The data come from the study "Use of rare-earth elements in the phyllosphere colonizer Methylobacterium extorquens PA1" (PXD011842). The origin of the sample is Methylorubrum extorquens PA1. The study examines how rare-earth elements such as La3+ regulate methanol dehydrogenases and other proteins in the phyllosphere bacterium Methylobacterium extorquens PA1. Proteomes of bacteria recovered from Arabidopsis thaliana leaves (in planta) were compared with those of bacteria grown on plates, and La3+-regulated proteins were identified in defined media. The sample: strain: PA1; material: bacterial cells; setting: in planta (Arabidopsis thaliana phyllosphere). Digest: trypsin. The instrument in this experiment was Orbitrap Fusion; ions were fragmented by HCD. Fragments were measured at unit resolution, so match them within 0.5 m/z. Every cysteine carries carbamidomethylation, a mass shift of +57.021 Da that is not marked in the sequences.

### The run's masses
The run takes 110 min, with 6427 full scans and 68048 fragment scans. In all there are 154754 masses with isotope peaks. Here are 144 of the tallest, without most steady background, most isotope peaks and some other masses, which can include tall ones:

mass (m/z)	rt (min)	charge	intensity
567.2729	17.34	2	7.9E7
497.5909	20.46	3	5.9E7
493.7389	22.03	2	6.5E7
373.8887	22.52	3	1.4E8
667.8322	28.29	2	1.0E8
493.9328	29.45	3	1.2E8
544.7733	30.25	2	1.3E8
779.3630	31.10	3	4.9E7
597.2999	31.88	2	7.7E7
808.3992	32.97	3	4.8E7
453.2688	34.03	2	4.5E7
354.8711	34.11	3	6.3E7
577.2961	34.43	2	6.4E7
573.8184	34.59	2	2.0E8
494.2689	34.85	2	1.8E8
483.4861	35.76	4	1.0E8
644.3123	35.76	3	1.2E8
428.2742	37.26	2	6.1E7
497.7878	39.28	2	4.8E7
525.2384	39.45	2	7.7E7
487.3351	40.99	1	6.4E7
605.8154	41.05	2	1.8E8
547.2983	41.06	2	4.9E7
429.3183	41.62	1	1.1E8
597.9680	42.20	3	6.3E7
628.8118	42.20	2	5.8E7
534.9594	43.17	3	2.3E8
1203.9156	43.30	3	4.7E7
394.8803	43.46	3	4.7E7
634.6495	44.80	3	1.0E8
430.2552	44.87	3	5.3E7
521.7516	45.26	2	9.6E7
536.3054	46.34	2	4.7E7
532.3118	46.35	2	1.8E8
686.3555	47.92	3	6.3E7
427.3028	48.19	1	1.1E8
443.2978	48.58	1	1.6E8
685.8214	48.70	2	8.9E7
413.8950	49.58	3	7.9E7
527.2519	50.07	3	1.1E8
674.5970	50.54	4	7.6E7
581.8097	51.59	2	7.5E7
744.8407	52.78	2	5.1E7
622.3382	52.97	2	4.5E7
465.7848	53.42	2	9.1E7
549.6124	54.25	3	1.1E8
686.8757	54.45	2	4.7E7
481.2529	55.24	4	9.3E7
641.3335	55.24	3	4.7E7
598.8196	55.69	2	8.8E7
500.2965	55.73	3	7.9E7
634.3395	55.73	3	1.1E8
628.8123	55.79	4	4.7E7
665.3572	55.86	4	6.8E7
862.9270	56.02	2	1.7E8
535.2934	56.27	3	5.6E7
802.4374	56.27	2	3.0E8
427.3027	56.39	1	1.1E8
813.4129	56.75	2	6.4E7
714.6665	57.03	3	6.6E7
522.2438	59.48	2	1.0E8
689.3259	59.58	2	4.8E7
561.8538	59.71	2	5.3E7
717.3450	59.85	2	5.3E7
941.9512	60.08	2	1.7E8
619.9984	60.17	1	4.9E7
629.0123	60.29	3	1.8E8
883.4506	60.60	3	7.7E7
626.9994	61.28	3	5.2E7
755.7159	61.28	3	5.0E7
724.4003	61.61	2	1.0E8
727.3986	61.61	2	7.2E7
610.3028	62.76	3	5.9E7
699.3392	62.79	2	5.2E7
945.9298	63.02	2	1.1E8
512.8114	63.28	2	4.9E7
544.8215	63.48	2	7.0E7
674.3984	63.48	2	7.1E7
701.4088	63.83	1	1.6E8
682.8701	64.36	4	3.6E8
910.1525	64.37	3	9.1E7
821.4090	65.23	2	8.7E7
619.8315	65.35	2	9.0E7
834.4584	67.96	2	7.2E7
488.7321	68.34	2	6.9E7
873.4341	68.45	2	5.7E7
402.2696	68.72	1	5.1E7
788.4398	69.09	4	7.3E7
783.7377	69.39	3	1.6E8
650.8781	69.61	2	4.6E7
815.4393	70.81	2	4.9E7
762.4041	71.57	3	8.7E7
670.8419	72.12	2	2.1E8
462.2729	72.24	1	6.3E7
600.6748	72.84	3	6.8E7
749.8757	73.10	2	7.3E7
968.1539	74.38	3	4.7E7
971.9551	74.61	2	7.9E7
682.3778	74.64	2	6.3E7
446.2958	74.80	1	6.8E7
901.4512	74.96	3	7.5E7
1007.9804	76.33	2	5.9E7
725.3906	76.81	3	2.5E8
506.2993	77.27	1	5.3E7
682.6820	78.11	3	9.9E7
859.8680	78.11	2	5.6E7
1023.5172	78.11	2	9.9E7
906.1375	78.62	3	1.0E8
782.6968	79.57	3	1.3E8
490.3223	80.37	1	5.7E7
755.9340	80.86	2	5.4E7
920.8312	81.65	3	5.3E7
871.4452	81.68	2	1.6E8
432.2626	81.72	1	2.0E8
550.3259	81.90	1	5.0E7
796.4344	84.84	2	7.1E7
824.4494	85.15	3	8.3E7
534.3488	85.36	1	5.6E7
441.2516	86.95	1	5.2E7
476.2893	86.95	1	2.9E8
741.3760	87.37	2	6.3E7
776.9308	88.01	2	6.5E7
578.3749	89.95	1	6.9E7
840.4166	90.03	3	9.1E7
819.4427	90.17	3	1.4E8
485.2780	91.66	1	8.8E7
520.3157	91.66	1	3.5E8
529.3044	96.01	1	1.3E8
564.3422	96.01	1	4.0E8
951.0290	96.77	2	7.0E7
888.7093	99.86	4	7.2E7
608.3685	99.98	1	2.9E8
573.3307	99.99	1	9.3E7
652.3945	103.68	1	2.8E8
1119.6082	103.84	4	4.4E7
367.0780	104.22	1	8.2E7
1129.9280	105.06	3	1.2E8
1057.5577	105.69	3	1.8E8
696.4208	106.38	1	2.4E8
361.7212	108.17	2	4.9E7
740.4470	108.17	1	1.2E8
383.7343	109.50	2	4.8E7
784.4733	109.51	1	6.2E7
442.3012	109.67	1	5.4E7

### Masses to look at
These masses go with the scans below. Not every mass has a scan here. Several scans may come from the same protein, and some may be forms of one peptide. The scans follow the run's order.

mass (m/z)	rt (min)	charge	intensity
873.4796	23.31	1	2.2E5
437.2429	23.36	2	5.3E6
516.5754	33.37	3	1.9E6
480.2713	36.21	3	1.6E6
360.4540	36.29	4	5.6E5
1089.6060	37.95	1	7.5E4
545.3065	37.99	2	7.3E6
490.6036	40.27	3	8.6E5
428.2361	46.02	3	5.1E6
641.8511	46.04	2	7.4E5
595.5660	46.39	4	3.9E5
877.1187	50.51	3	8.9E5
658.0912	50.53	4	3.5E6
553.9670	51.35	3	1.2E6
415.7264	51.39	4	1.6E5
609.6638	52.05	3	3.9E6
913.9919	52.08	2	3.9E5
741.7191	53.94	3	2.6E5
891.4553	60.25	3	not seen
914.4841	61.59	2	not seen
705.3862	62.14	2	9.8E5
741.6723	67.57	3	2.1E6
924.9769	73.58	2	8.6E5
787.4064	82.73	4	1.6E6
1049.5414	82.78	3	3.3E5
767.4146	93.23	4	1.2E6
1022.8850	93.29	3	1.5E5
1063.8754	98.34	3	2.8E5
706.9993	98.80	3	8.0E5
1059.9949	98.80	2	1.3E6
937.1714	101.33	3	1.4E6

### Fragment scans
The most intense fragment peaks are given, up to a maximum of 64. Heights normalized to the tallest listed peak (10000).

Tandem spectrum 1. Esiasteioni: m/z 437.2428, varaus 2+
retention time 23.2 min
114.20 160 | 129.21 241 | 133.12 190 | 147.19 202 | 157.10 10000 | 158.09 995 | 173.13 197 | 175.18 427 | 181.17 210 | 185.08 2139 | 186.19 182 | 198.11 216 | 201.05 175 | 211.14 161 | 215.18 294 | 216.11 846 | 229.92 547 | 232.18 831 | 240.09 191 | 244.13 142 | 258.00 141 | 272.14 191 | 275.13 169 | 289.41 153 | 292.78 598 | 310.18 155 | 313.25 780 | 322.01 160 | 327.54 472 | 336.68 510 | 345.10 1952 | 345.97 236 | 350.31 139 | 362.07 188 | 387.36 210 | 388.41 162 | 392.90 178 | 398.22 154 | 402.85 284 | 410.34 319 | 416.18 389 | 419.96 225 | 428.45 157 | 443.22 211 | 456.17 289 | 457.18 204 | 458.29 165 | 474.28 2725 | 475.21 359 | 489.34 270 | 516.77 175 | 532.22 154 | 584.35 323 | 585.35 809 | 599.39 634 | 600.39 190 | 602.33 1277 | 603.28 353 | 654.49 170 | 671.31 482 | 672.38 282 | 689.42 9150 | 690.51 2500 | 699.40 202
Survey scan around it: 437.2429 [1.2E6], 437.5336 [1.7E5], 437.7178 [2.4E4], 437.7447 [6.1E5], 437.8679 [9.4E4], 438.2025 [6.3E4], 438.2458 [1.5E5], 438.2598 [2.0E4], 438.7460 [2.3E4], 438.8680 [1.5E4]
Sequence: AISQELGR
Posterior probability: 0.99
Protein: Serine hydroxymethyltransferase (glyA, A9VYW6, Methylorubrum extorquens)
Peaks accounted for:
ion	m/z
y1+ +R	175.18
y2+ +G	232.18
y4+ +EL	474.28
y5+ +Q	602.33
y6+ +S	689.42
b2+ +AI	185.08
b7+	699.40
y2-NH3+	215.18
y4-H2O+	456.17
y5-H2O+	584.35
y5-NH3+	585.35
a2+	157.10
y3+ or y6++	345.10
y4+ 13C	475.21
y5+ 13C	603.28
y6+ 13C	690.51

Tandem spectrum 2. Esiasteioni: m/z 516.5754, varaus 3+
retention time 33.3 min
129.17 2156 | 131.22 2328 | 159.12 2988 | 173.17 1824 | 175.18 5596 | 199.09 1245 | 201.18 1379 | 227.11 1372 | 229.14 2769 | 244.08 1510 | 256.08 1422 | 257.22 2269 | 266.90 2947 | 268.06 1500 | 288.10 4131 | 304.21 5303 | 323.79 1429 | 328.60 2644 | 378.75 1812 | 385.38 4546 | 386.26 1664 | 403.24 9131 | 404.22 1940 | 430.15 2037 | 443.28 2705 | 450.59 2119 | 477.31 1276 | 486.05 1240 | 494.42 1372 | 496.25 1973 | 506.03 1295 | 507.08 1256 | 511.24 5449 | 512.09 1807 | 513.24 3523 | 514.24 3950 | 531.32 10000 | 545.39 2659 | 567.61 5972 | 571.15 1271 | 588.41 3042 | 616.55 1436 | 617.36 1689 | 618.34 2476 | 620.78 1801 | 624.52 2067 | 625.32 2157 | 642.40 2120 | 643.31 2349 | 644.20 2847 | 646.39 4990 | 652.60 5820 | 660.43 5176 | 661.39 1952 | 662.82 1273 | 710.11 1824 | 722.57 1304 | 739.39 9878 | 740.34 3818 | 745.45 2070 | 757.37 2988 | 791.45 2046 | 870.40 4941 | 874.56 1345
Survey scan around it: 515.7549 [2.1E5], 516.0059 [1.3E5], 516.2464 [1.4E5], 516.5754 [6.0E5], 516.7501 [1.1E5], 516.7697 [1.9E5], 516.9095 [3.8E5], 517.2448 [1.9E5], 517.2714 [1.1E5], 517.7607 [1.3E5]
Sequence: EDQRIDMEQVER
Posterior probability: 0.99
Protein: Serine hydroxymethyltransferase (glyA, A9VYW6, Methylorubrum extorquens)
Peaks accounted for:
ion	m/z
y1+ +R	175.18
y2+ +E	304.21
y3+ +V	403.24
y4+ +Q	531.32
y5+ +E	660.43
y6+ +M	791.45
y9++ +RID	588.41
y10++ +Q	652.60
y11++ +D	710.11
b5+	642.40
b6+ +D	757.37
b2-H2O+	227.11
b5-NH3+	625.32
y5-NH3+ or y10-H2O++	643.31
y3+ 13C	404.22
y5+ 13C	661.39

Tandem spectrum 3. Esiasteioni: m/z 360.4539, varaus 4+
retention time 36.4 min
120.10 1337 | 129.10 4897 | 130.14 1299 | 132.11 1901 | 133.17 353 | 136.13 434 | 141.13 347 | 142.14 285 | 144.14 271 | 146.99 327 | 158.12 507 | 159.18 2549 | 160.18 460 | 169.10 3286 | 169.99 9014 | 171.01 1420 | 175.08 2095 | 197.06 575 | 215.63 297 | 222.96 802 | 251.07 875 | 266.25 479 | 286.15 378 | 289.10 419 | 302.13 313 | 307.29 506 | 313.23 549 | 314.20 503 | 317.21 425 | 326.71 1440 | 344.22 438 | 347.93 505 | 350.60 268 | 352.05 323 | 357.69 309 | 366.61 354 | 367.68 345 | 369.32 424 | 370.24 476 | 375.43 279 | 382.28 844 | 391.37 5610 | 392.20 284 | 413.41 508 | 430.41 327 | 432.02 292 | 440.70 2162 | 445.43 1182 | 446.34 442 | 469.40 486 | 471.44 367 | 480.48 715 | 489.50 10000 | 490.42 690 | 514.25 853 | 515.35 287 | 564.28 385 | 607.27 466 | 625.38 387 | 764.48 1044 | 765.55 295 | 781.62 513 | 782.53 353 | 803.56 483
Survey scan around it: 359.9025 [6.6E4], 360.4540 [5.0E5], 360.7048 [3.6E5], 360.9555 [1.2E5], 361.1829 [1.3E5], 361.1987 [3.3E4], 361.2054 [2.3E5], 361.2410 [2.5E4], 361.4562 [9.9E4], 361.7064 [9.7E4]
Sequence: WFKPVSYTVRR
Posterior probability: 0.99
Protein: Serine hydroxymethyltransferase (glyA, A9VYW6, Methylorubrum extorquens)
Peaks accounted for:
ion	m/z
y1+ +R	175.08
y3+ +VR	430.41
y6++ +SYT	391.37
y7++ +V	440.70
y8++ +P	489.50
y8+++	326.71
y4-NH3+	514.25
y6-NH3+	764.48
y6-H2O++	382.28
F immonium	120.10
Y immonium	136.13
W immonium	159.18
y4-NH3+ 13C	515.35
y6-NH3+ 13C	765.55

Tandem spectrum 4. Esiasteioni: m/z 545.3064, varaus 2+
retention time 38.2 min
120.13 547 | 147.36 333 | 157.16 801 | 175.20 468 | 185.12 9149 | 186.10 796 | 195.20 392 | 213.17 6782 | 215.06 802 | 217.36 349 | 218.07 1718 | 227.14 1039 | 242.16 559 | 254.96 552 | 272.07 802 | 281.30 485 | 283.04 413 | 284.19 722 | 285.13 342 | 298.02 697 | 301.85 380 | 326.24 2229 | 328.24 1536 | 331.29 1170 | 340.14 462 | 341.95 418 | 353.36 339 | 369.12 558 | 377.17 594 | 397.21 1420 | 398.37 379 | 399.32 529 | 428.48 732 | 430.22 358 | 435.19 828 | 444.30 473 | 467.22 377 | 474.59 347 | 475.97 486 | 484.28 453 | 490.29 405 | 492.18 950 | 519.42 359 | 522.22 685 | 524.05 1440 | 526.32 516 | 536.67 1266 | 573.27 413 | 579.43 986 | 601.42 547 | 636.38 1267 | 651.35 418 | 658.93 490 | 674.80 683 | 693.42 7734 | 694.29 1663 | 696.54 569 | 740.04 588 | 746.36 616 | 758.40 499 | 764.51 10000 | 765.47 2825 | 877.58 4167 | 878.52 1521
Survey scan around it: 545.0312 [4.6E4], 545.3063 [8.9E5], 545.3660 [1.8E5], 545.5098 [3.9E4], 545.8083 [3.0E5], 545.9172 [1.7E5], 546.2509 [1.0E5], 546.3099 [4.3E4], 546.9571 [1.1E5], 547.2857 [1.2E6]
Sequence: VIIAGGSGYPR
Posterior probability: 0.99
Protein: Serine hydroxymethyltransferase (glyA, A9VYW6, Methylorubrum extorquens)
Peaks accounted for:
ion	m/z
y1+ +R	175.20
y2+ +P	272.07
y3+ +Y	435.19
y4+ +G	492.18
y5+ +S	579.43
y6+ +G	636.38
y7+ +G	693.42
y8+ +A	764.51
y9+ +I	877.58
b2+ +VI	213.17
b3+ +I	326.24
b4+ +A	397.21
y1-H2O+	157.16
y8-H2O+	746.36
b2-H2O+	195.20
a2+	185.12
b4+ 13C	398.37
y7+ 13C	694.29
y8+ 13C	765.47
y9+ 13C	878.52

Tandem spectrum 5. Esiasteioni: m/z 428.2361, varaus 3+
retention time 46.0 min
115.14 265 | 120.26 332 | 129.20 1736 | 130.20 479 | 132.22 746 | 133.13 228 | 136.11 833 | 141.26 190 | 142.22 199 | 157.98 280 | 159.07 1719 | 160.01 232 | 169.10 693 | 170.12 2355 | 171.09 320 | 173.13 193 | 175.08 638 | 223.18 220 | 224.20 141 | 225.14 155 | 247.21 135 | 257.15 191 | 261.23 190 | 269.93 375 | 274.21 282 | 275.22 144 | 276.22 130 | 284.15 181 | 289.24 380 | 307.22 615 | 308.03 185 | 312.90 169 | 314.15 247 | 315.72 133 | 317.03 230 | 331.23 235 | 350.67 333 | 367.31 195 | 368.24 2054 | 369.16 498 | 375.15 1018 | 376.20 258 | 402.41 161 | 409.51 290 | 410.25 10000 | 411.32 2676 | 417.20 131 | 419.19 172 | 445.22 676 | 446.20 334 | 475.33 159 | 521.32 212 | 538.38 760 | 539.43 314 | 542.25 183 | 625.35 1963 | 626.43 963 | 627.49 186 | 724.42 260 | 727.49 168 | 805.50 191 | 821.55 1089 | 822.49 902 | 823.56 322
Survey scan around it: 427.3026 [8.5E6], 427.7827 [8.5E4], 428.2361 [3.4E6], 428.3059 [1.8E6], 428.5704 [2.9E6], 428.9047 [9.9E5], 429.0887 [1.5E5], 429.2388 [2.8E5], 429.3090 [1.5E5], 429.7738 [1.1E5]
Sequence: WFKPVSYTVR
Posterior probability: 0.99
Protein: Serine hydroxymethyltransferase (glyA, A9VYW6, Methylorubrum extorquens)
Peaks accounted for:
ion	m/z
y1+ +R	175.08
y2+ +V	274.21
y3+ +T	375.15
y4+ +Y	538.38
y5+ +S	625.35
y6+ +V	724.42
y7+ +P	821.55
y4-NH3+	521.32
b3-NH3+	445.22
F immonium	120.26
Y immonium	136.11
W immonium	159.07
y3+ 13C	376.20
y4+ 13C	539.43
y5+ 13C	626.43

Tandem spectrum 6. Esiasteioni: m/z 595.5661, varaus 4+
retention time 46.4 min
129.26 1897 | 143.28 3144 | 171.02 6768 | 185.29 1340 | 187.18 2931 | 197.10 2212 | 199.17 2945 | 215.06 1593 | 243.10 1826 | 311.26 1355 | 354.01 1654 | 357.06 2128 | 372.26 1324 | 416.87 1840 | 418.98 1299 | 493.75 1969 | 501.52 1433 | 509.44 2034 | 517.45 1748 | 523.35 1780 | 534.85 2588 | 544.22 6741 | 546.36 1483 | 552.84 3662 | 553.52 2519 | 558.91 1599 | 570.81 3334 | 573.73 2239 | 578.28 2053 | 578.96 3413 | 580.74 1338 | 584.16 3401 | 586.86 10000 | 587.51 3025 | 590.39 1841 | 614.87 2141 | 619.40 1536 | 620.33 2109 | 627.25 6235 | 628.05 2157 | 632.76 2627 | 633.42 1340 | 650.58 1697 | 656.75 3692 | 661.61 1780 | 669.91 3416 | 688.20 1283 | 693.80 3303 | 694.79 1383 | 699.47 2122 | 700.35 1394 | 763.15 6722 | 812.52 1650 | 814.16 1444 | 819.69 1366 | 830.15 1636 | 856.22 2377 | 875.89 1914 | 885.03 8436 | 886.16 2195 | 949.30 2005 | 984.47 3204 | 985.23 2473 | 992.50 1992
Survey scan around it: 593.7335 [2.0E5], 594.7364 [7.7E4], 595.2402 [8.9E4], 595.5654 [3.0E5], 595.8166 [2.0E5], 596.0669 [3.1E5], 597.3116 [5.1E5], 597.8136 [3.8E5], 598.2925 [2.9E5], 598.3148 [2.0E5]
Sequence: AVLEAQGSVLTNKYAEGYPGRR
Posterior probability: 0.90
Protein: Serine hydroxymethyltransferase (glyA, A9VYW6, Methylorubrum extorquens)
Peaks accounted for:
ion	m/z
y13++	763.15
y14++ +V	812.52
y15++ +S	856.22
y18++ +AQG	984.47
b2+ +AV	171.02
a2+	143.28
b13++ or y18+++	656.75

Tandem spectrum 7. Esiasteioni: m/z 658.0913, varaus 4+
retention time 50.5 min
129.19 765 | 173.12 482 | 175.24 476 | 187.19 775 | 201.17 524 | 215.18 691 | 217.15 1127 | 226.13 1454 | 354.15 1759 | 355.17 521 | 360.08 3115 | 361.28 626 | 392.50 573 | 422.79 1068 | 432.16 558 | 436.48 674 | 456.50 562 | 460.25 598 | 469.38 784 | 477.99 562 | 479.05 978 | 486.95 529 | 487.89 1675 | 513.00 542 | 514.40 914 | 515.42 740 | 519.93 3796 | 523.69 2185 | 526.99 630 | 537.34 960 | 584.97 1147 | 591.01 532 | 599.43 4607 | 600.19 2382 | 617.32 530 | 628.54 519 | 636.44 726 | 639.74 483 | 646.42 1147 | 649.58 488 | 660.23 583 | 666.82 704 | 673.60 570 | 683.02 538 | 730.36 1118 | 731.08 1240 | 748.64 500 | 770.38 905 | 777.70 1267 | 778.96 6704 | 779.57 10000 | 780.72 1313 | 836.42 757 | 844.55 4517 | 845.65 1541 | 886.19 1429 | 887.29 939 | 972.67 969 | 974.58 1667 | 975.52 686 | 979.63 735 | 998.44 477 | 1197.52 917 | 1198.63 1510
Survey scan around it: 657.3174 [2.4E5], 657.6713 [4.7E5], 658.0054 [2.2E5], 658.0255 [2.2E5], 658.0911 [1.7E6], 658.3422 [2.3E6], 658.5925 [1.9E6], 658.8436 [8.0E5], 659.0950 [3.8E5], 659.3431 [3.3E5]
Sequence: ADITCNKNGVPFDPQKPTITSGIR
Posterior probability: 0.99
Protein: Serine hydroxymethyltransferase (glyA, A9VYW6, Methylorubrum extorquens)
Peaks accounted for:
ion	m/z
y1+ +R	175.24
y6+	646.42
y8+ +PT	844.55
y8++	422.79
y9+ +K	972.67
y9++	486.95
y11+ +PQ	1197.52
y11++	599.43
y14++ +PFD	778.96
y14+++	519.93
y21+++	777.70
b2+ +AD	187.19
b9+	974.58
b9++	487.89
b10++ +V	537.34
y13++ or y7-NH3+	730.36
y14-H2O++ or y14-NH3++	770.38
y8+ 13C	845.65
b9+ 13C	975.52

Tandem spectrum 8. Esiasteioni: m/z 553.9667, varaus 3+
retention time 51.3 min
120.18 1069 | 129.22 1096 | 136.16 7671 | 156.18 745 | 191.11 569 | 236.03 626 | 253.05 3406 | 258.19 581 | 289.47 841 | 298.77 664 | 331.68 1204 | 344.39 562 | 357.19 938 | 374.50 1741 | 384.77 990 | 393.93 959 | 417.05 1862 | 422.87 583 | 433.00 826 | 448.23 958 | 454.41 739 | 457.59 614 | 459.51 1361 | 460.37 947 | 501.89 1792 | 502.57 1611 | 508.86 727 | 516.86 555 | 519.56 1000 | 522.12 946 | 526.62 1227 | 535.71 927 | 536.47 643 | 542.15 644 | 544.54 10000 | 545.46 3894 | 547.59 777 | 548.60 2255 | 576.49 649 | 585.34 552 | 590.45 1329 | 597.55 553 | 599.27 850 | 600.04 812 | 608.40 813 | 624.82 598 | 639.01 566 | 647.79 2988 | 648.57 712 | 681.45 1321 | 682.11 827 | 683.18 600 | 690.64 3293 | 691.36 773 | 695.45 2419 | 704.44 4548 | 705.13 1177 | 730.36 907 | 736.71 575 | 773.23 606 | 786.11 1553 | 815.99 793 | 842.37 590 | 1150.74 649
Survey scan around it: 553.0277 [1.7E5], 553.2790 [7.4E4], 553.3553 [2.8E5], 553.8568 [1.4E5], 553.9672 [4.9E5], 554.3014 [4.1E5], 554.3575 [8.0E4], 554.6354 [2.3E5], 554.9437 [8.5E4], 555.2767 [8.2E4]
Sequence: EKVHALTDRFPIYA
Posterior probability: 0.99
Protein: Serine hydroxymethyltransferase (glyA, A9VYW6, Methylorubrum extorquens)
Peaks accounted for:
ion	m/z
y2+ +YA	253.05
y9++	548.60
b2+ +EK	258.19
b3+ +V	357.19
b8++	448.23
b10++ +RF	599.27
b11++ +P	647.79
b12++ +I	704.44
b13++ +Y	786.11
b9-H2O++	516.86
b10-H2O++	590.45
b11-H2O++	639.01
b12-H2O++	695.45
F immonium	120.18
Y immonium	136.16

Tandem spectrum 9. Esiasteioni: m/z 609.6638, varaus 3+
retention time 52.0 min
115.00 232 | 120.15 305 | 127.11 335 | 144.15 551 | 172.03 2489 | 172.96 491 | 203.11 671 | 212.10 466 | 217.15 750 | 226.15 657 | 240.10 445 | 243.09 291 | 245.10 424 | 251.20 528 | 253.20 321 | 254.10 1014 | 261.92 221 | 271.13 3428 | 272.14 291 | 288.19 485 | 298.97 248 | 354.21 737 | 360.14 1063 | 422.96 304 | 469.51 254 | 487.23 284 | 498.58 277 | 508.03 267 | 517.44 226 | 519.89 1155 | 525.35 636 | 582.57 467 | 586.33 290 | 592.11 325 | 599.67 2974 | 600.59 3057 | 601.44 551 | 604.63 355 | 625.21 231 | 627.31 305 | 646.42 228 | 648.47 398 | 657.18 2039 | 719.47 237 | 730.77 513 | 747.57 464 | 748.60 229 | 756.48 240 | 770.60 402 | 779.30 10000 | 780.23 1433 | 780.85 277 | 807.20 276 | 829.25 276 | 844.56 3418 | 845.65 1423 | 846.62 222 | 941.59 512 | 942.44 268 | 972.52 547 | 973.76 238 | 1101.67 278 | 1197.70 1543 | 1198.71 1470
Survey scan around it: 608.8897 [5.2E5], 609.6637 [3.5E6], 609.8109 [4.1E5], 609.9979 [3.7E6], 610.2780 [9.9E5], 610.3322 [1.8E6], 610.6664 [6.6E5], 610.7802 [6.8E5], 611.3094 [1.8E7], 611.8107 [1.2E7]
Compared with scan 7, this peptide measures about 802.37 Da lighter. The peaks in common include scan 7's y6+, y8+, y8++, y9+, y11+, y11++, y14++ and y14+++. Shifted by that mass: scan 7's b9+ to 172.03 (b2+ here).
Sequence: NGVPFDPQKPTITSGIR
Posterior probability: 0.99
Protein: Serine hydroxymethyltransferase (glyA, A9VYW6, Methylorubrum extorquens)
Peaks accounted for:
ion	m/z
y2+ +IR	288.19
y6+	646.42
y7+ +T	747.57
y8+ +P	844.56
y8++	422.96
y9+ +K	972.52
y11+ +PQ	1197.70
y11++	599.67
y12++ +D	657.18
y14++ +PF	779.30
y14+++	519.89
b2+ +NG	172.03
b3+ +V	271.13
b3-H2O+	253.20
b3-NH3+	254.10
a2+	144.15
a3+	243.09
F immonium	120.15
y7+ 13C	748.60
y8+ 13C	845.65
y11+ 13C	1198.71

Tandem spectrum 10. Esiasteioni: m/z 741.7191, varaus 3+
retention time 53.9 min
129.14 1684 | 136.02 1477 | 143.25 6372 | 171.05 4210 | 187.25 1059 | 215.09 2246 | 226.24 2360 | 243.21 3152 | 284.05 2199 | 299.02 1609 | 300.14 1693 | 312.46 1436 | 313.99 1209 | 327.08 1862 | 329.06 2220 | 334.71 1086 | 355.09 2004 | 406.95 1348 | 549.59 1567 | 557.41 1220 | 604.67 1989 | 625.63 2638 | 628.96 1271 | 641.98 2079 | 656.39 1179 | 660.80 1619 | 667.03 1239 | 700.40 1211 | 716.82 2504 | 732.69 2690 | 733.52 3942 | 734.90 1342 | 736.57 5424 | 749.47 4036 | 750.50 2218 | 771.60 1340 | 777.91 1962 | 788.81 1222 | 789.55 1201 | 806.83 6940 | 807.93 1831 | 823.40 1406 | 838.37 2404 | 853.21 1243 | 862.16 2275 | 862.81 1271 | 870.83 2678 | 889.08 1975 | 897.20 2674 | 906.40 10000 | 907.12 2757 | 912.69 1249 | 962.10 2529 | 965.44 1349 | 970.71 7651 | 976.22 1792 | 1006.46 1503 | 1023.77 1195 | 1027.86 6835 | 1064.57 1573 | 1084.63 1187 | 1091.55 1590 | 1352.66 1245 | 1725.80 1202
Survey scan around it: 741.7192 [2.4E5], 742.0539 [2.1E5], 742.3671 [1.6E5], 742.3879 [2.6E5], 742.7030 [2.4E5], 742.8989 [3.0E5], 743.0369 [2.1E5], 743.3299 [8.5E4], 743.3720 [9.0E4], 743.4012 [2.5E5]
Compared with scan 6, the neutral mass is about 156.10 Da lighter. Shared peaks include scan 6's b2+. Moved by the same mass, divided by the ion's charge: that scan's y15++ to 777.91 (y14++ here), y18++ to 906.40 (y17++ here).
Sequence: AVLEAQGSVLTNKYAEGYPGR
Posterior probability: 0.99
Protein: Serine hydroxymethyltransferase (glyA, A9VYW6, Methylorubrum extorquens)
Peaks accounted for:
ion	m/z
y3+ +PGR	329.06
y7+	749.47
y14++	777.91
y15++ +G	806.83
y16++ +Q	870.83
y17++ +A	906.40
y18++ +E	970.71
b2+ +AV	171.05
b3+ +L	284.05
b13++	656.39
y2-NH3+	215.09
a2+	143.25
b9-NH3+ or b16++	838.37
Y immonium	136.02
y7+ 13C	750.50

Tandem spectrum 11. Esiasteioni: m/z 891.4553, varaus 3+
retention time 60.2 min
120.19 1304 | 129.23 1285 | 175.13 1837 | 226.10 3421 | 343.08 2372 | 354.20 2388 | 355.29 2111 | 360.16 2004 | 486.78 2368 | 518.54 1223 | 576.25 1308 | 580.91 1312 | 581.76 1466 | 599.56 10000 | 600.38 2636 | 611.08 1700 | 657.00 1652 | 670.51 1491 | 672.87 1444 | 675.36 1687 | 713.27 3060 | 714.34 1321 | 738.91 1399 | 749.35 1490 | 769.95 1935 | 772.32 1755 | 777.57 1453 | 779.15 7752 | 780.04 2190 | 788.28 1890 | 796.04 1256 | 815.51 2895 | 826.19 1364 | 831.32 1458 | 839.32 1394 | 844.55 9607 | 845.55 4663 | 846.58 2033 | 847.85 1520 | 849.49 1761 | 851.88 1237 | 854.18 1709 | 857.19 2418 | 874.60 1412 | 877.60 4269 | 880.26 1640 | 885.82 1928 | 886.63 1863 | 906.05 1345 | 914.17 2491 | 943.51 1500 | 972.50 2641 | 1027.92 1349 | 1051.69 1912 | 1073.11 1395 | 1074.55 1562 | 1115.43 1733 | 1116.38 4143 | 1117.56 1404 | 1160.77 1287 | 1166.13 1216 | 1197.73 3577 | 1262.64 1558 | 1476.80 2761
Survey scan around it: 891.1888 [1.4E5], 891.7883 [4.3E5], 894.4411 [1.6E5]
Sequence: [Carbamyl]-ADITCNKNGVPFDPQKPTITSGIR
Posterior probability: 0.30
Also possible: something unlisted - 0.70
Protein: Serine hydroxymethyltransferase (glyA, A9VYW6, Methylorubrum extorquens), if the peptide is right
Peaks accounted for:
ion	m/z
y1+ +R	175.13
y8+	844.55
y9+ +K	972.50
y9++	486.78
y11+ +PQ	1197.73
y11++	599.56
y12++ +D	657.00
y14++ +PF	779.15
y16++ +GV	857.19
y17++ +N	914.17
y20++ +CNK	1115.43
b3+ +[Carbamyl]-ADI	343.08
b10+	1116.38
b22+++	796.04
a5+	576.25
parent-H2O+++	885.82
F immonium	120.19
y8+ 13C	845.55
b10+ 13C	1117.56

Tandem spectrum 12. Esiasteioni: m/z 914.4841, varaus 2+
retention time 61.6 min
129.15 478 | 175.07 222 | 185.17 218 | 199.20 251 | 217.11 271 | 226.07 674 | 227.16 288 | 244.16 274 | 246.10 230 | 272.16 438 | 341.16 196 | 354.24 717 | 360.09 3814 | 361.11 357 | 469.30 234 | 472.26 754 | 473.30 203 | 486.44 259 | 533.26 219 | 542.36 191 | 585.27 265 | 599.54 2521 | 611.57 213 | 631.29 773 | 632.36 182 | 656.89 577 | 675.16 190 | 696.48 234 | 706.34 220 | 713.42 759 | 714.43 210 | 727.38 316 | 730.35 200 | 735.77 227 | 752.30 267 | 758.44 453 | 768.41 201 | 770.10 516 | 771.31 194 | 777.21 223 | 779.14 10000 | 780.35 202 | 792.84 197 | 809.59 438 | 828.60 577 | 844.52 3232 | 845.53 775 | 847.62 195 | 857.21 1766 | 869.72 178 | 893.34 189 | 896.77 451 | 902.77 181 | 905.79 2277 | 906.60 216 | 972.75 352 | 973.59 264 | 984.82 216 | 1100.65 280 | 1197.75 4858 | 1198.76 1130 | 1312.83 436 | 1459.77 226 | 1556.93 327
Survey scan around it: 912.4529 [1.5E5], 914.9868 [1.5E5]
Relative to scan 9, the neutral mass is about 0.98 Da heavier. The peaks in common include that scan's y8+, y9+, y11+, y11++, y12++ and y14++.
Sequence: N[Deamidated]GVPFDPQKPTITSGIR
Posterior probability: 0.98
Protein: Serine hydroxymethyltransferase (glyA, A9VYW6, Methylorubrum extorquens)
Peaks accounted for:
ion	m/z
y1+ +R	175.07
y5+	533.26
y8+ +PTI	844.52
y9+ +K	972.75
y10+ +Q	1100.65
y11+ +P	1197.75
y11++	599.54
y12+ +D	1312.83
y12++	656.89
y13+ +F	1459.77
y14+ +P	1556.93
y14++	779.14
y16++ +GV	857.21
b3+ +N[Deamidated]GV	272.16
b6+ +PFD	631.29
a3+	244.16
parent-H2O++	905.79
b6+ 13C	632.36
y8+ 13C	845.53
y9+ 13C	973.59
y11+ 13C	1198.76

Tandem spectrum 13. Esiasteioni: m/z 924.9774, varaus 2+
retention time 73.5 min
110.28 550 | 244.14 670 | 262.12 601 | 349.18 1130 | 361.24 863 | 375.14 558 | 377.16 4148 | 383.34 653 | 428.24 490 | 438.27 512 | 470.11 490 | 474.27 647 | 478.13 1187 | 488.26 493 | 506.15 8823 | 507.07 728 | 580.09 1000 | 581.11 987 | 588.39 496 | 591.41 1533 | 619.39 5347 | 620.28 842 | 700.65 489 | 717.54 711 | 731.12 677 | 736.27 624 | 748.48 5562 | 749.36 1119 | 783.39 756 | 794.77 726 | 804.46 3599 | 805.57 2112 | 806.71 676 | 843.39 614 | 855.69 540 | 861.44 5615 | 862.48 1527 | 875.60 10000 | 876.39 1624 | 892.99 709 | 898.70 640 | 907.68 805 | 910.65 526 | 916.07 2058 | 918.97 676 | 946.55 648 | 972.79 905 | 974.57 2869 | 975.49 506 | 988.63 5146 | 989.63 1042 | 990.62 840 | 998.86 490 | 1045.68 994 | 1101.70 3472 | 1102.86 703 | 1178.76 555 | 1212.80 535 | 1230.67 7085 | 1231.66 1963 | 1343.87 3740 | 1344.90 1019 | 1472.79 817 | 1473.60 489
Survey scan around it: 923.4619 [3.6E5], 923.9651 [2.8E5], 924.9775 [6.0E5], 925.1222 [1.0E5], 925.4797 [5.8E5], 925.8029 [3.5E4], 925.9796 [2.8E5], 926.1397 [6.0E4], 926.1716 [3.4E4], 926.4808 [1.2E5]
Sequence: [Gln->pyro-Glu]-QQHEIELIASENIVSR
Posterior probability: 0.99
Protein: Serine hydroxymethyltransferase (glyA, A9VYW6, Methylorubrum extorquens)
Peaks accounted for:
ion	m/z
y2+ +SR	262.12
y3+ +V	361.24
y4+ +I	474.27
y5+ +N	588.39
y6+ +E	717.54
y7+ +S	804.46
y8+ +A	875.60
y8++	438.27
y9+ +I	988.63
y10+ +L	1101.70
y11+ +E	1230.67
y12+ +I	1343.87
y13+ +E	1472.79
b3+ +[Gln->pyro-Glu]-QQH	377.16
b4+ +E	506.15
b5+ +I	619.39
b6+ +E	748.48
b7+ +L	861.44
b8+ +I	974.57
b9+ +A	1045.68
y2-H2O+	244.14
y11-H2O+	1212.80
b4-H2O+	488.26
b7-H2O+	843.39
a3+	349.18
a4+	478.13
a5+	591.41
a8+	946.55
parent-H2O++	916.07
H immonium	110.28
b4+ 13C	507.07
b5+ 13C	620.28
b6+ 13C	749.36
y7+ 13C	805.57
b7+ 13C	862.48
b8+ 13C	975.49
y9+ 13C	989.63
y10+ 13C	1102.86
y11+ 13C	1231.66
y12+ 13C	1344.90
y13+ 13C	1473.60

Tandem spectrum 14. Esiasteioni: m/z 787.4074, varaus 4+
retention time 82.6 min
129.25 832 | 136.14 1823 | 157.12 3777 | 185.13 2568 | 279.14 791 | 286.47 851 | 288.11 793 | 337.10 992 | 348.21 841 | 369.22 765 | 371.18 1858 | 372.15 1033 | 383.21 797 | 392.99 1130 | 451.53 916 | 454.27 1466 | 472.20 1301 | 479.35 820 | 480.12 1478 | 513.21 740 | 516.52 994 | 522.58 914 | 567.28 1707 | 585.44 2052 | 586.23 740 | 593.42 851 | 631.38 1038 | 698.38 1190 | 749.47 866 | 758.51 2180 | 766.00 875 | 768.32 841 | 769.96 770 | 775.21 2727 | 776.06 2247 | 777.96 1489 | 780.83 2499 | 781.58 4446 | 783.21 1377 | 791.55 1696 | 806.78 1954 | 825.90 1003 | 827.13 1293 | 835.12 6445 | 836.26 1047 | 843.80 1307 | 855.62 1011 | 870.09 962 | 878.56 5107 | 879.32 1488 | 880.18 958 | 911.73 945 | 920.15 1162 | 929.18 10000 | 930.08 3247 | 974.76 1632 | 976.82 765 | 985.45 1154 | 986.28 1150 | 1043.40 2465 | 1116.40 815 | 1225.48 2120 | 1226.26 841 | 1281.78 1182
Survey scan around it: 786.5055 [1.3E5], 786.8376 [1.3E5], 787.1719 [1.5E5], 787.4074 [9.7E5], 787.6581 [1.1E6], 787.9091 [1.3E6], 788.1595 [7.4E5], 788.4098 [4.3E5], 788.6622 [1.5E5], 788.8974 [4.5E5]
Sequence: ALADTIISGGYDITSGGTDNHLMLVDLQKK
Posterior probability: 0.99
Protein: Serine hydroxymethyltransferase (glyA, A9VYW6, Methylorubrum extorquens)
Peaks accounted for:
ion	m/z
y4+	516.52
y5+ +D	631.38
y7+ +LV	843.80
y8+ +M	974.76
y13++	777.96
y15++ +GG	835.12
y16++ +S	878.56
y17++ +T	929.18
y18++ +I	985.45
y19++ +D	1043.40
y23++	1225.48
y24++ +I	1281.78
b2+ +AL	185.13
b4+ +AD	371.18
b5+ +T	472.20
b6+ +I	585.44
b7+ +I	698.38
y18-H2O++	976.82
b5-H2O+	454.27
b6-H2O+	567.28
a2+	157.12
parent-H2O++++	783.21
Y immonium	136.14

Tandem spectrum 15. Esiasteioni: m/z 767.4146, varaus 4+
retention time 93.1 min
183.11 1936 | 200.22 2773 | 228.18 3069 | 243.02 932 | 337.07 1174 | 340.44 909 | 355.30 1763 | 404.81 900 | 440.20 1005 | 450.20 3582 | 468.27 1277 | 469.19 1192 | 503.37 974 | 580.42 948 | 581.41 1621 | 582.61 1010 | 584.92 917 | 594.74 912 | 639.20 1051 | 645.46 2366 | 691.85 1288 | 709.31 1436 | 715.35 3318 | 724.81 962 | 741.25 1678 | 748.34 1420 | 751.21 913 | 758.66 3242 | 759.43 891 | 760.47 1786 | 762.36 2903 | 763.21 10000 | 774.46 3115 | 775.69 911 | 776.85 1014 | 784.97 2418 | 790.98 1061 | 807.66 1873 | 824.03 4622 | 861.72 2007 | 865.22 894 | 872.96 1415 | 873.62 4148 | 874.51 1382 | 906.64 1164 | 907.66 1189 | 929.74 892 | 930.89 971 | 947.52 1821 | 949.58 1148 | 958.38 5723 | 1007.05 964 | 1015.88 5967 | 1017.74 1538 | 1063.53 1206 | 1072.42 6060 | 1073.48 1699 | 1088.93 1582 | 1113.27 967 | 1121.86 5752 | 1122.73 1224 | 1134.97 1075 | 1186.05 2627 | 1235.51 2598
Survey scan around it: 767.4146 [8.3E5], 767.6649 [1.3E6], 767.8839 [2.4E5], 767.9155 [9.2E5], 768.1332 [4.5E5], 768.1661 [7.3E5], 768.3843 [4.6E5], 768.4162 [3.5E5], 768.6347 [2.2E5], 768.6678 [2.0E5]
Sequence: QVGSLIVQVLDGIAEKGDGGDAAVEAAVKEK
Posterior probability: 0.99
Protein: Serine hydroxymethyltransferase (glyA, A9VYW6, Methylorubrum extorquens)
Peaks accounted for:
ion	m/z
y4+	503.37
y6+ +AA	645.46
y7+ +E	774.46
y8+ +V	873.62
y18++	872.96
y19++ +I	929.74
y20++ +G	958.38
y21++ +D	1015.88
y22++ +L	1072.42
y22+++	715.35
y23++ +V	1121.86
y25++ +VQ	1235.51
y25+++	824.03
y29+++	947.52
b2+ +QV	228.18
b5-NH3+	468.27
b6-H2O+	580.42
b6-NH3+	581.41
b9-H2O+	906.64
b21-H2O++	1017.74
a2+	200.22
parent-H2O++++	763.21
y8+ 13C	874.51

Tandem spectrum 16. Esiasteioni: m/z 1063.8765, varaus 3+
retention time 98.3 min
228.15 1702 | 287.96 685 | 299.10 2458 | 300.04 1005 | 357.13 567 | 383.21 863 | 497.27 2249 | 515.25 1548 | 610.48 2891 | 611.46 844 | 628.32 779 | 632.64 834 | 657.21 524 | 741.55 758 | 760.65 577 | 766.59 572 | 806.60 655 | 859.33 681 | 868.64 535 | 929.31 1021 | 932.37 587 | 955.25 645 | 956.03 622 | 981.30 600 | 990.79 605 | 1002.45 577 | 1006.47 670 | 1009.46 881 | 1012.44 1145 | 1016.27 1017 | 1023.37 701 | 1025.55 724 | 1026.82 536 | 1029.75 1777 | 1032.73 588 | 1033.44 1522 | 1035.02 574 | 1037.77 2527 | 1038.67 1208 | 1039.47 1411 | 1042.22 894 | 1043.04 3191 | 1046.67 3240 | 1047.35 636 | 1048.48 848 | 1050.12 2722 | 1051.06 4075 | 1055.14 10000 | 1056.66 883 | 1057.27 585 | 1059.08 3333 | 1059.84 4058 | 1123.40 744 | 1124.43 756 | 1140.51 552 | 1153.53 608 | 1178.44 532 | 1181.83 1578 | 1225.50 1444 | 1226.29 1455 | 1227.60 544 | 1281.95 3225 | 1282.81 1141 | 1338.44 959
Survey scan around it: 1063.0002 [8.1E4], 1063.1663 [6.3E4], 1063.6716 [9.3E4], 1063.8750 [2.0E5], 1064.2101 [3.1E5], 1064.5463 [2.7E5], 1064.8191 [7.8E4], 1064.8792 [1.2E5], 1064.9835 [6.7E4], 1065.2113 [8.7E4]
Sequence: [Carbamyl]-ALADTIISGGYDITSGGTDNHLMLVDLQKK
Posterior probability: 0.35
Also possible: something unlisted - 0.65
Protein: Serine hydroxymethyltransferase (glyA, A9VYW6, Methylorubrum extorquens), if the peptide is right
Peaks accounted for:
ion	m/z
y14++	806.60
y17++ +TSG	929.31
y19++ +DI	1043.04
y20++ +Y	1124.43
y22++ +GG	1181.83
y23++ +S	1225.50
y24++ +I	1281.95
y25++ +I	1338.44
b2+ +[Carbamyl]-AL	228.15
b3+ +A	299.10
b5+ +DT	515.25
b6+ +I	628.32
b7+ +I	741.55
b5-H2O+	497.27

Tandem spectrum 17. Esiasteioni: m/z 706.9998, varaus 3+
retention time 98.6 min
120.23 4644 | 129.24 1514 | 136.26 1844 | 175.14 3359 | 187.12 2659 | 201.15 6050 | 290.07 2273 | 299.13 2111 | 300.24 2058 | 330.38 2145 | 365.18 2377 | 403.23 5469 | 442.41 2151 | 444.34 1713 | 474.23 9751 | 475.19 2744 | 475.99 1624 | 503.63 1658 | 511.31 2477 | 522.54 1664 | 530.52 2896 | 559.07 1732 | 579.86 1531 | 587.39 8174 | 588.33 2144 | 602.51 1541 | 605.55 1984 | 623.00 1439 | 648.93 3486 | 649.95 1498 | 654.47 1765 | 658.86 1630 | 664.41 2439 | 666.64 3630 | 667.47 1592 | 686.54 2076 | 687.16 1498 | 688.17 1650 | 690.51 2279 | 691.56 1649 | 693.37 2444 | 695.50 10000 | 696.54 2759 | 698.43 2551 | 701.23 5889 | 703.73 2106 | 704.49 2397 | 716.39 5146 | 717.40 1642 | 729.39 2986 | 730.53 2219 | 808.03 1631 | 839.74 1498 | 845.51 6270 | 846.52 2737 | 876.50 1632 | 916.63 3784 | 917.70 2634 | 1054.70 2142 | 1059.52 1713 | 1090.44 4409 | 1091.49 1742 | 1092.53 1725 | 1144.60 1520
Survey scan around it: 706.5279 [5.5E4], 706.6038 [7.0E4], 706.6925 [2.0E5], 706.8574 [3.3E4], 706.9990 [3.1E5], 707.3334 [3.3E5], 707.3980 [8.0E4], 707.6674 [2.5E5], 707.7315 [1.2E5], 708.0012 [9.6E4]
Sequence: YYGGCQFVDIAEELAIDR
Posterior probability: 0.99
Protein: Serine hydroxymethyltransferase (glyA, A9VYW6, Methylorubrum extorquens)
Peaks accounted for:
ion	m/z
y1+ +R	175.14
y2+ +D	290.07
y3+ +I	403.23
y4+ +A	474.23
y5+ +L	587.39
y6+ +E	716.39
y7+ +E	845.51
y8+ +A	916.63
y10+ +DI	1144.60
b6+	729.39
b9+ +FVD	1090.44
b10++ +I	602.51
y6-H2O+	698.43
b12-H2O++	693.37
a2+	299.13
parent-H2O+++	701.23
F immonium	120.23
y4+ 13C	475.19
y5+ 13C	588.33
y6+ 13C	717.40
y7+ 13C	846.52
y8+ 13C	917.70
b9+ 13C	1091.49

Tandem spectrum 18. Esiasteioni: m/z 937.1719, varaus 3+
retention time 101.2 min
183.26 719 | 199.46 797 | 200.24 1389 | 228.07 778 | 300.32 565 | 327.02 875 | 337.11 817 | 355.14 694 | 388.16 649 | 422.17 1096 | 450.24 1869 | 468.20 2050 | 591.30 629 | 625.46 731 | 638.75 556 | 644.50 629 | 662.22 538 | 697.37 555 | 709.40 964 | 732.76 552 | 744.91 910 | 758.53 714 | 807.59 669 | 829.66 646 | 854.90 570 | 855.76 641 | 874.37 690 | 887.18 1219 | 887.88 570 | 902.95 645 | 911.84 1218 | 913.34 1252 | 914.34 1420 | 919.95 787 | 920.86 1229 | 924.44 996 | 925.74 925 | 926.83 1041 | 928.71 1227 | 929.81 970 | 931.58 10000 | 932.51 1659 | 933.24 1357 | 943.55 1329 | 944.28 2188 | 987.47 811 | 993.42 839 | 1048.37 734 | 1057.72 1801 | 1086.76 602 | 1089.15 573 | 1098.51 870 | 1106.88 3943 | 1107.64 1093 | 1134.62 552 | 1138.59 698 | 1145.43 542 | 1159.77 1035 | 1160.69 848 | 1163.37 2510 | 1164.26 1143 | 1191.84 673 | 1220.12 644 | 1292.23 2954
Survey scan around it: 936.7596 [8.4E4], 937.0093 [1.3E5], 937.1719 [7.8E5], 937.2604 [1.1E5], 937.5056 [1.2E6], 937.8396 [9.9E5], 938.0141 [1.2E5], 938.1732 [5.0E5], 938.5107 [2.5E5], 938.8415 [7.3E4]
Relative to scan 15, this peptide measures about 257.14 Da lighter. Recurring here: scan 15's b2+. Moved by the same mass, divided by the ion's charge: scan 15's y6+ to 388.16 (y4+ here), y20++ to 829.66 (y18++ here), y21++ to 887.18 (y19++ here), y22++ to 943.55 (y20++ here), y23++ to 993.42 (y21++ here).
Sequence: QVGSLIVQVLDGIAEKGDGGDAAVEAAVK
Posterior probability: 0.99
Protein: Serine hydroxymethyltransferase (glyA, A9VYW6, Methylorubrum extorquens)
Peaks accounted for:
ion	m/z
y4+	388.16
y8+	758.53
y11+ +GGD	987.47
y13+ +GD	1159.77
y14++ +K	644.50
y18++	829.66
y19++ +D	887.18
y20++ +L	943.55
y21++ +V	993.42
y23++ +VQ	1106.88
y24++ +I	1163.37
b2+ +QV	228.07
b9+	924.44
b18++	911.84
b4-NH3+	355.14
b5-NH3+	468.20
b11-H2O+	1134.62
b18-H2O++	902.95
a2+	200.24
y13+ 13C	1160.69

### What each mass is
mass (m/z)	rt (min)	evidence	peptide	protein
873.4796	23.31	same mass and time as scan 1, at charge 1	AISQELGR	glyA
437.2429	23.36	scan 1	AISQELGR	glyA
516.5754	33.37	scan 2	EDQRIDMEQVER	glyA
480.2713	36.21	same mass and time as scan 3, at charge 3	WFKPVSYTVRR	glyA
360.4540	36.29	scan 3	WFKPVSYTVRR	glyA
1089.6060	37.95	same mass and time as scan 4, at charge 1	VIIAGGSGYPR	glyA
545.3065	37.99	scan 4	VIIAGGSGYPR	glyA
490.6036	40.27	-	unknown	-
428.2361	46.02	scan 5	WFKPVSYTVR	glyA
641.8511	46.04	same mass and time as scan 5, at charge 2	WFKPVSYTVR	glyA
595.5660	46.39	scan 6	AVLEAQGSVLTNKYAEGYPGRR	glyA
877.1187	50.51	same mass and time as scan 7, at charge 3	ADITCNKNGVPFDPQKPTITSGIR	glyA
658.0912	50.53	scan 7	ADITCNKNGVPFDPQKPTITSGIR	glyA
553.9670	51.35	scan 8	EKVHALTDRFPIYA	glyA
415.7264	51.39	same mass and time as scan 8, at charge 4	EKVHALTDRFPIYA	glyA
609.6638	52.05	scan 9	NGVPFDPQKPTITSGIR	glyA
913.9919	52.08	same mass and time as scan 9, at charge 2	NGVPFDPQKPTITSGIR	glyA
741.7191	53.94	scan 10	AVLEAQGSVLTNKYAEGYPGR	glyA
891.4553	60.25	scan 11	[Carbamyl]-ADITCNKNGVPFDPQKPTITSGIR (only a guess)	glyA, if the peptide is right
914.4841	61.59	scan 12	N[Deamidated]GVPFDPQKPTITSGIR	glyA
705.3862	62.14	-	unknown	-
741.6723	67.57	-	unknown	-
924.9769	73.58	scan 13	[Gln->pyro-Glu]-QQHEIELIASENIVSR	glyA
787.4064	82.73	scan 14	ALADTIISGGYDITSGGTDNHLMLVDLQKK	glyA
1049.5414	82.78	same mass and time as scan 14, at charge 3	ALADTIISGGYDITSGGTDNHLMLVDLQKK	glyA
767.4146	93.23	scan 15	QVGSLIVQVLDGIAEKGDGGDAAVEAAVKEK	glyA
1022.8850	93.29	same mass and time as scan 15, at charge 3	QVGSLIVQVLDGIAEKGDGGDAAVEAAVKEK	glyA
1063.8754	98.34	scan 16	[Carbamyl]-ALADTIISGGYDITSGGTDNHLMLVDLQKK (only a guess)	glyA, if the peptide is right
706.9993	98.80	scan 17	YYGGCQFVDIAEELAIDR	glyA
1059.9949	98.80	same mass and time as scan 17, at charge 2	YYGGCQFVDIAEELAIDR	glyA
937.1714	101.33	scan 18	QVGSLIVQVLDGIAEKGDGGDAAVEAAVK	glyA

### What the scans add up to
- Scans 1, 2, 3, 4, 5, 6, 7, 8, 9, 10, 12, 13, 14, 15, 17 and 18: 15 peptides of Serine hydroxymethyltransferase (glyA, A9VYW6, Methylorubrum extorquens). These scans cover residues 30-93, 151-173, 182-192, 308-337, 351-374 and 392-434 of its 434 residues. Scans 11 and 16 may belong here too.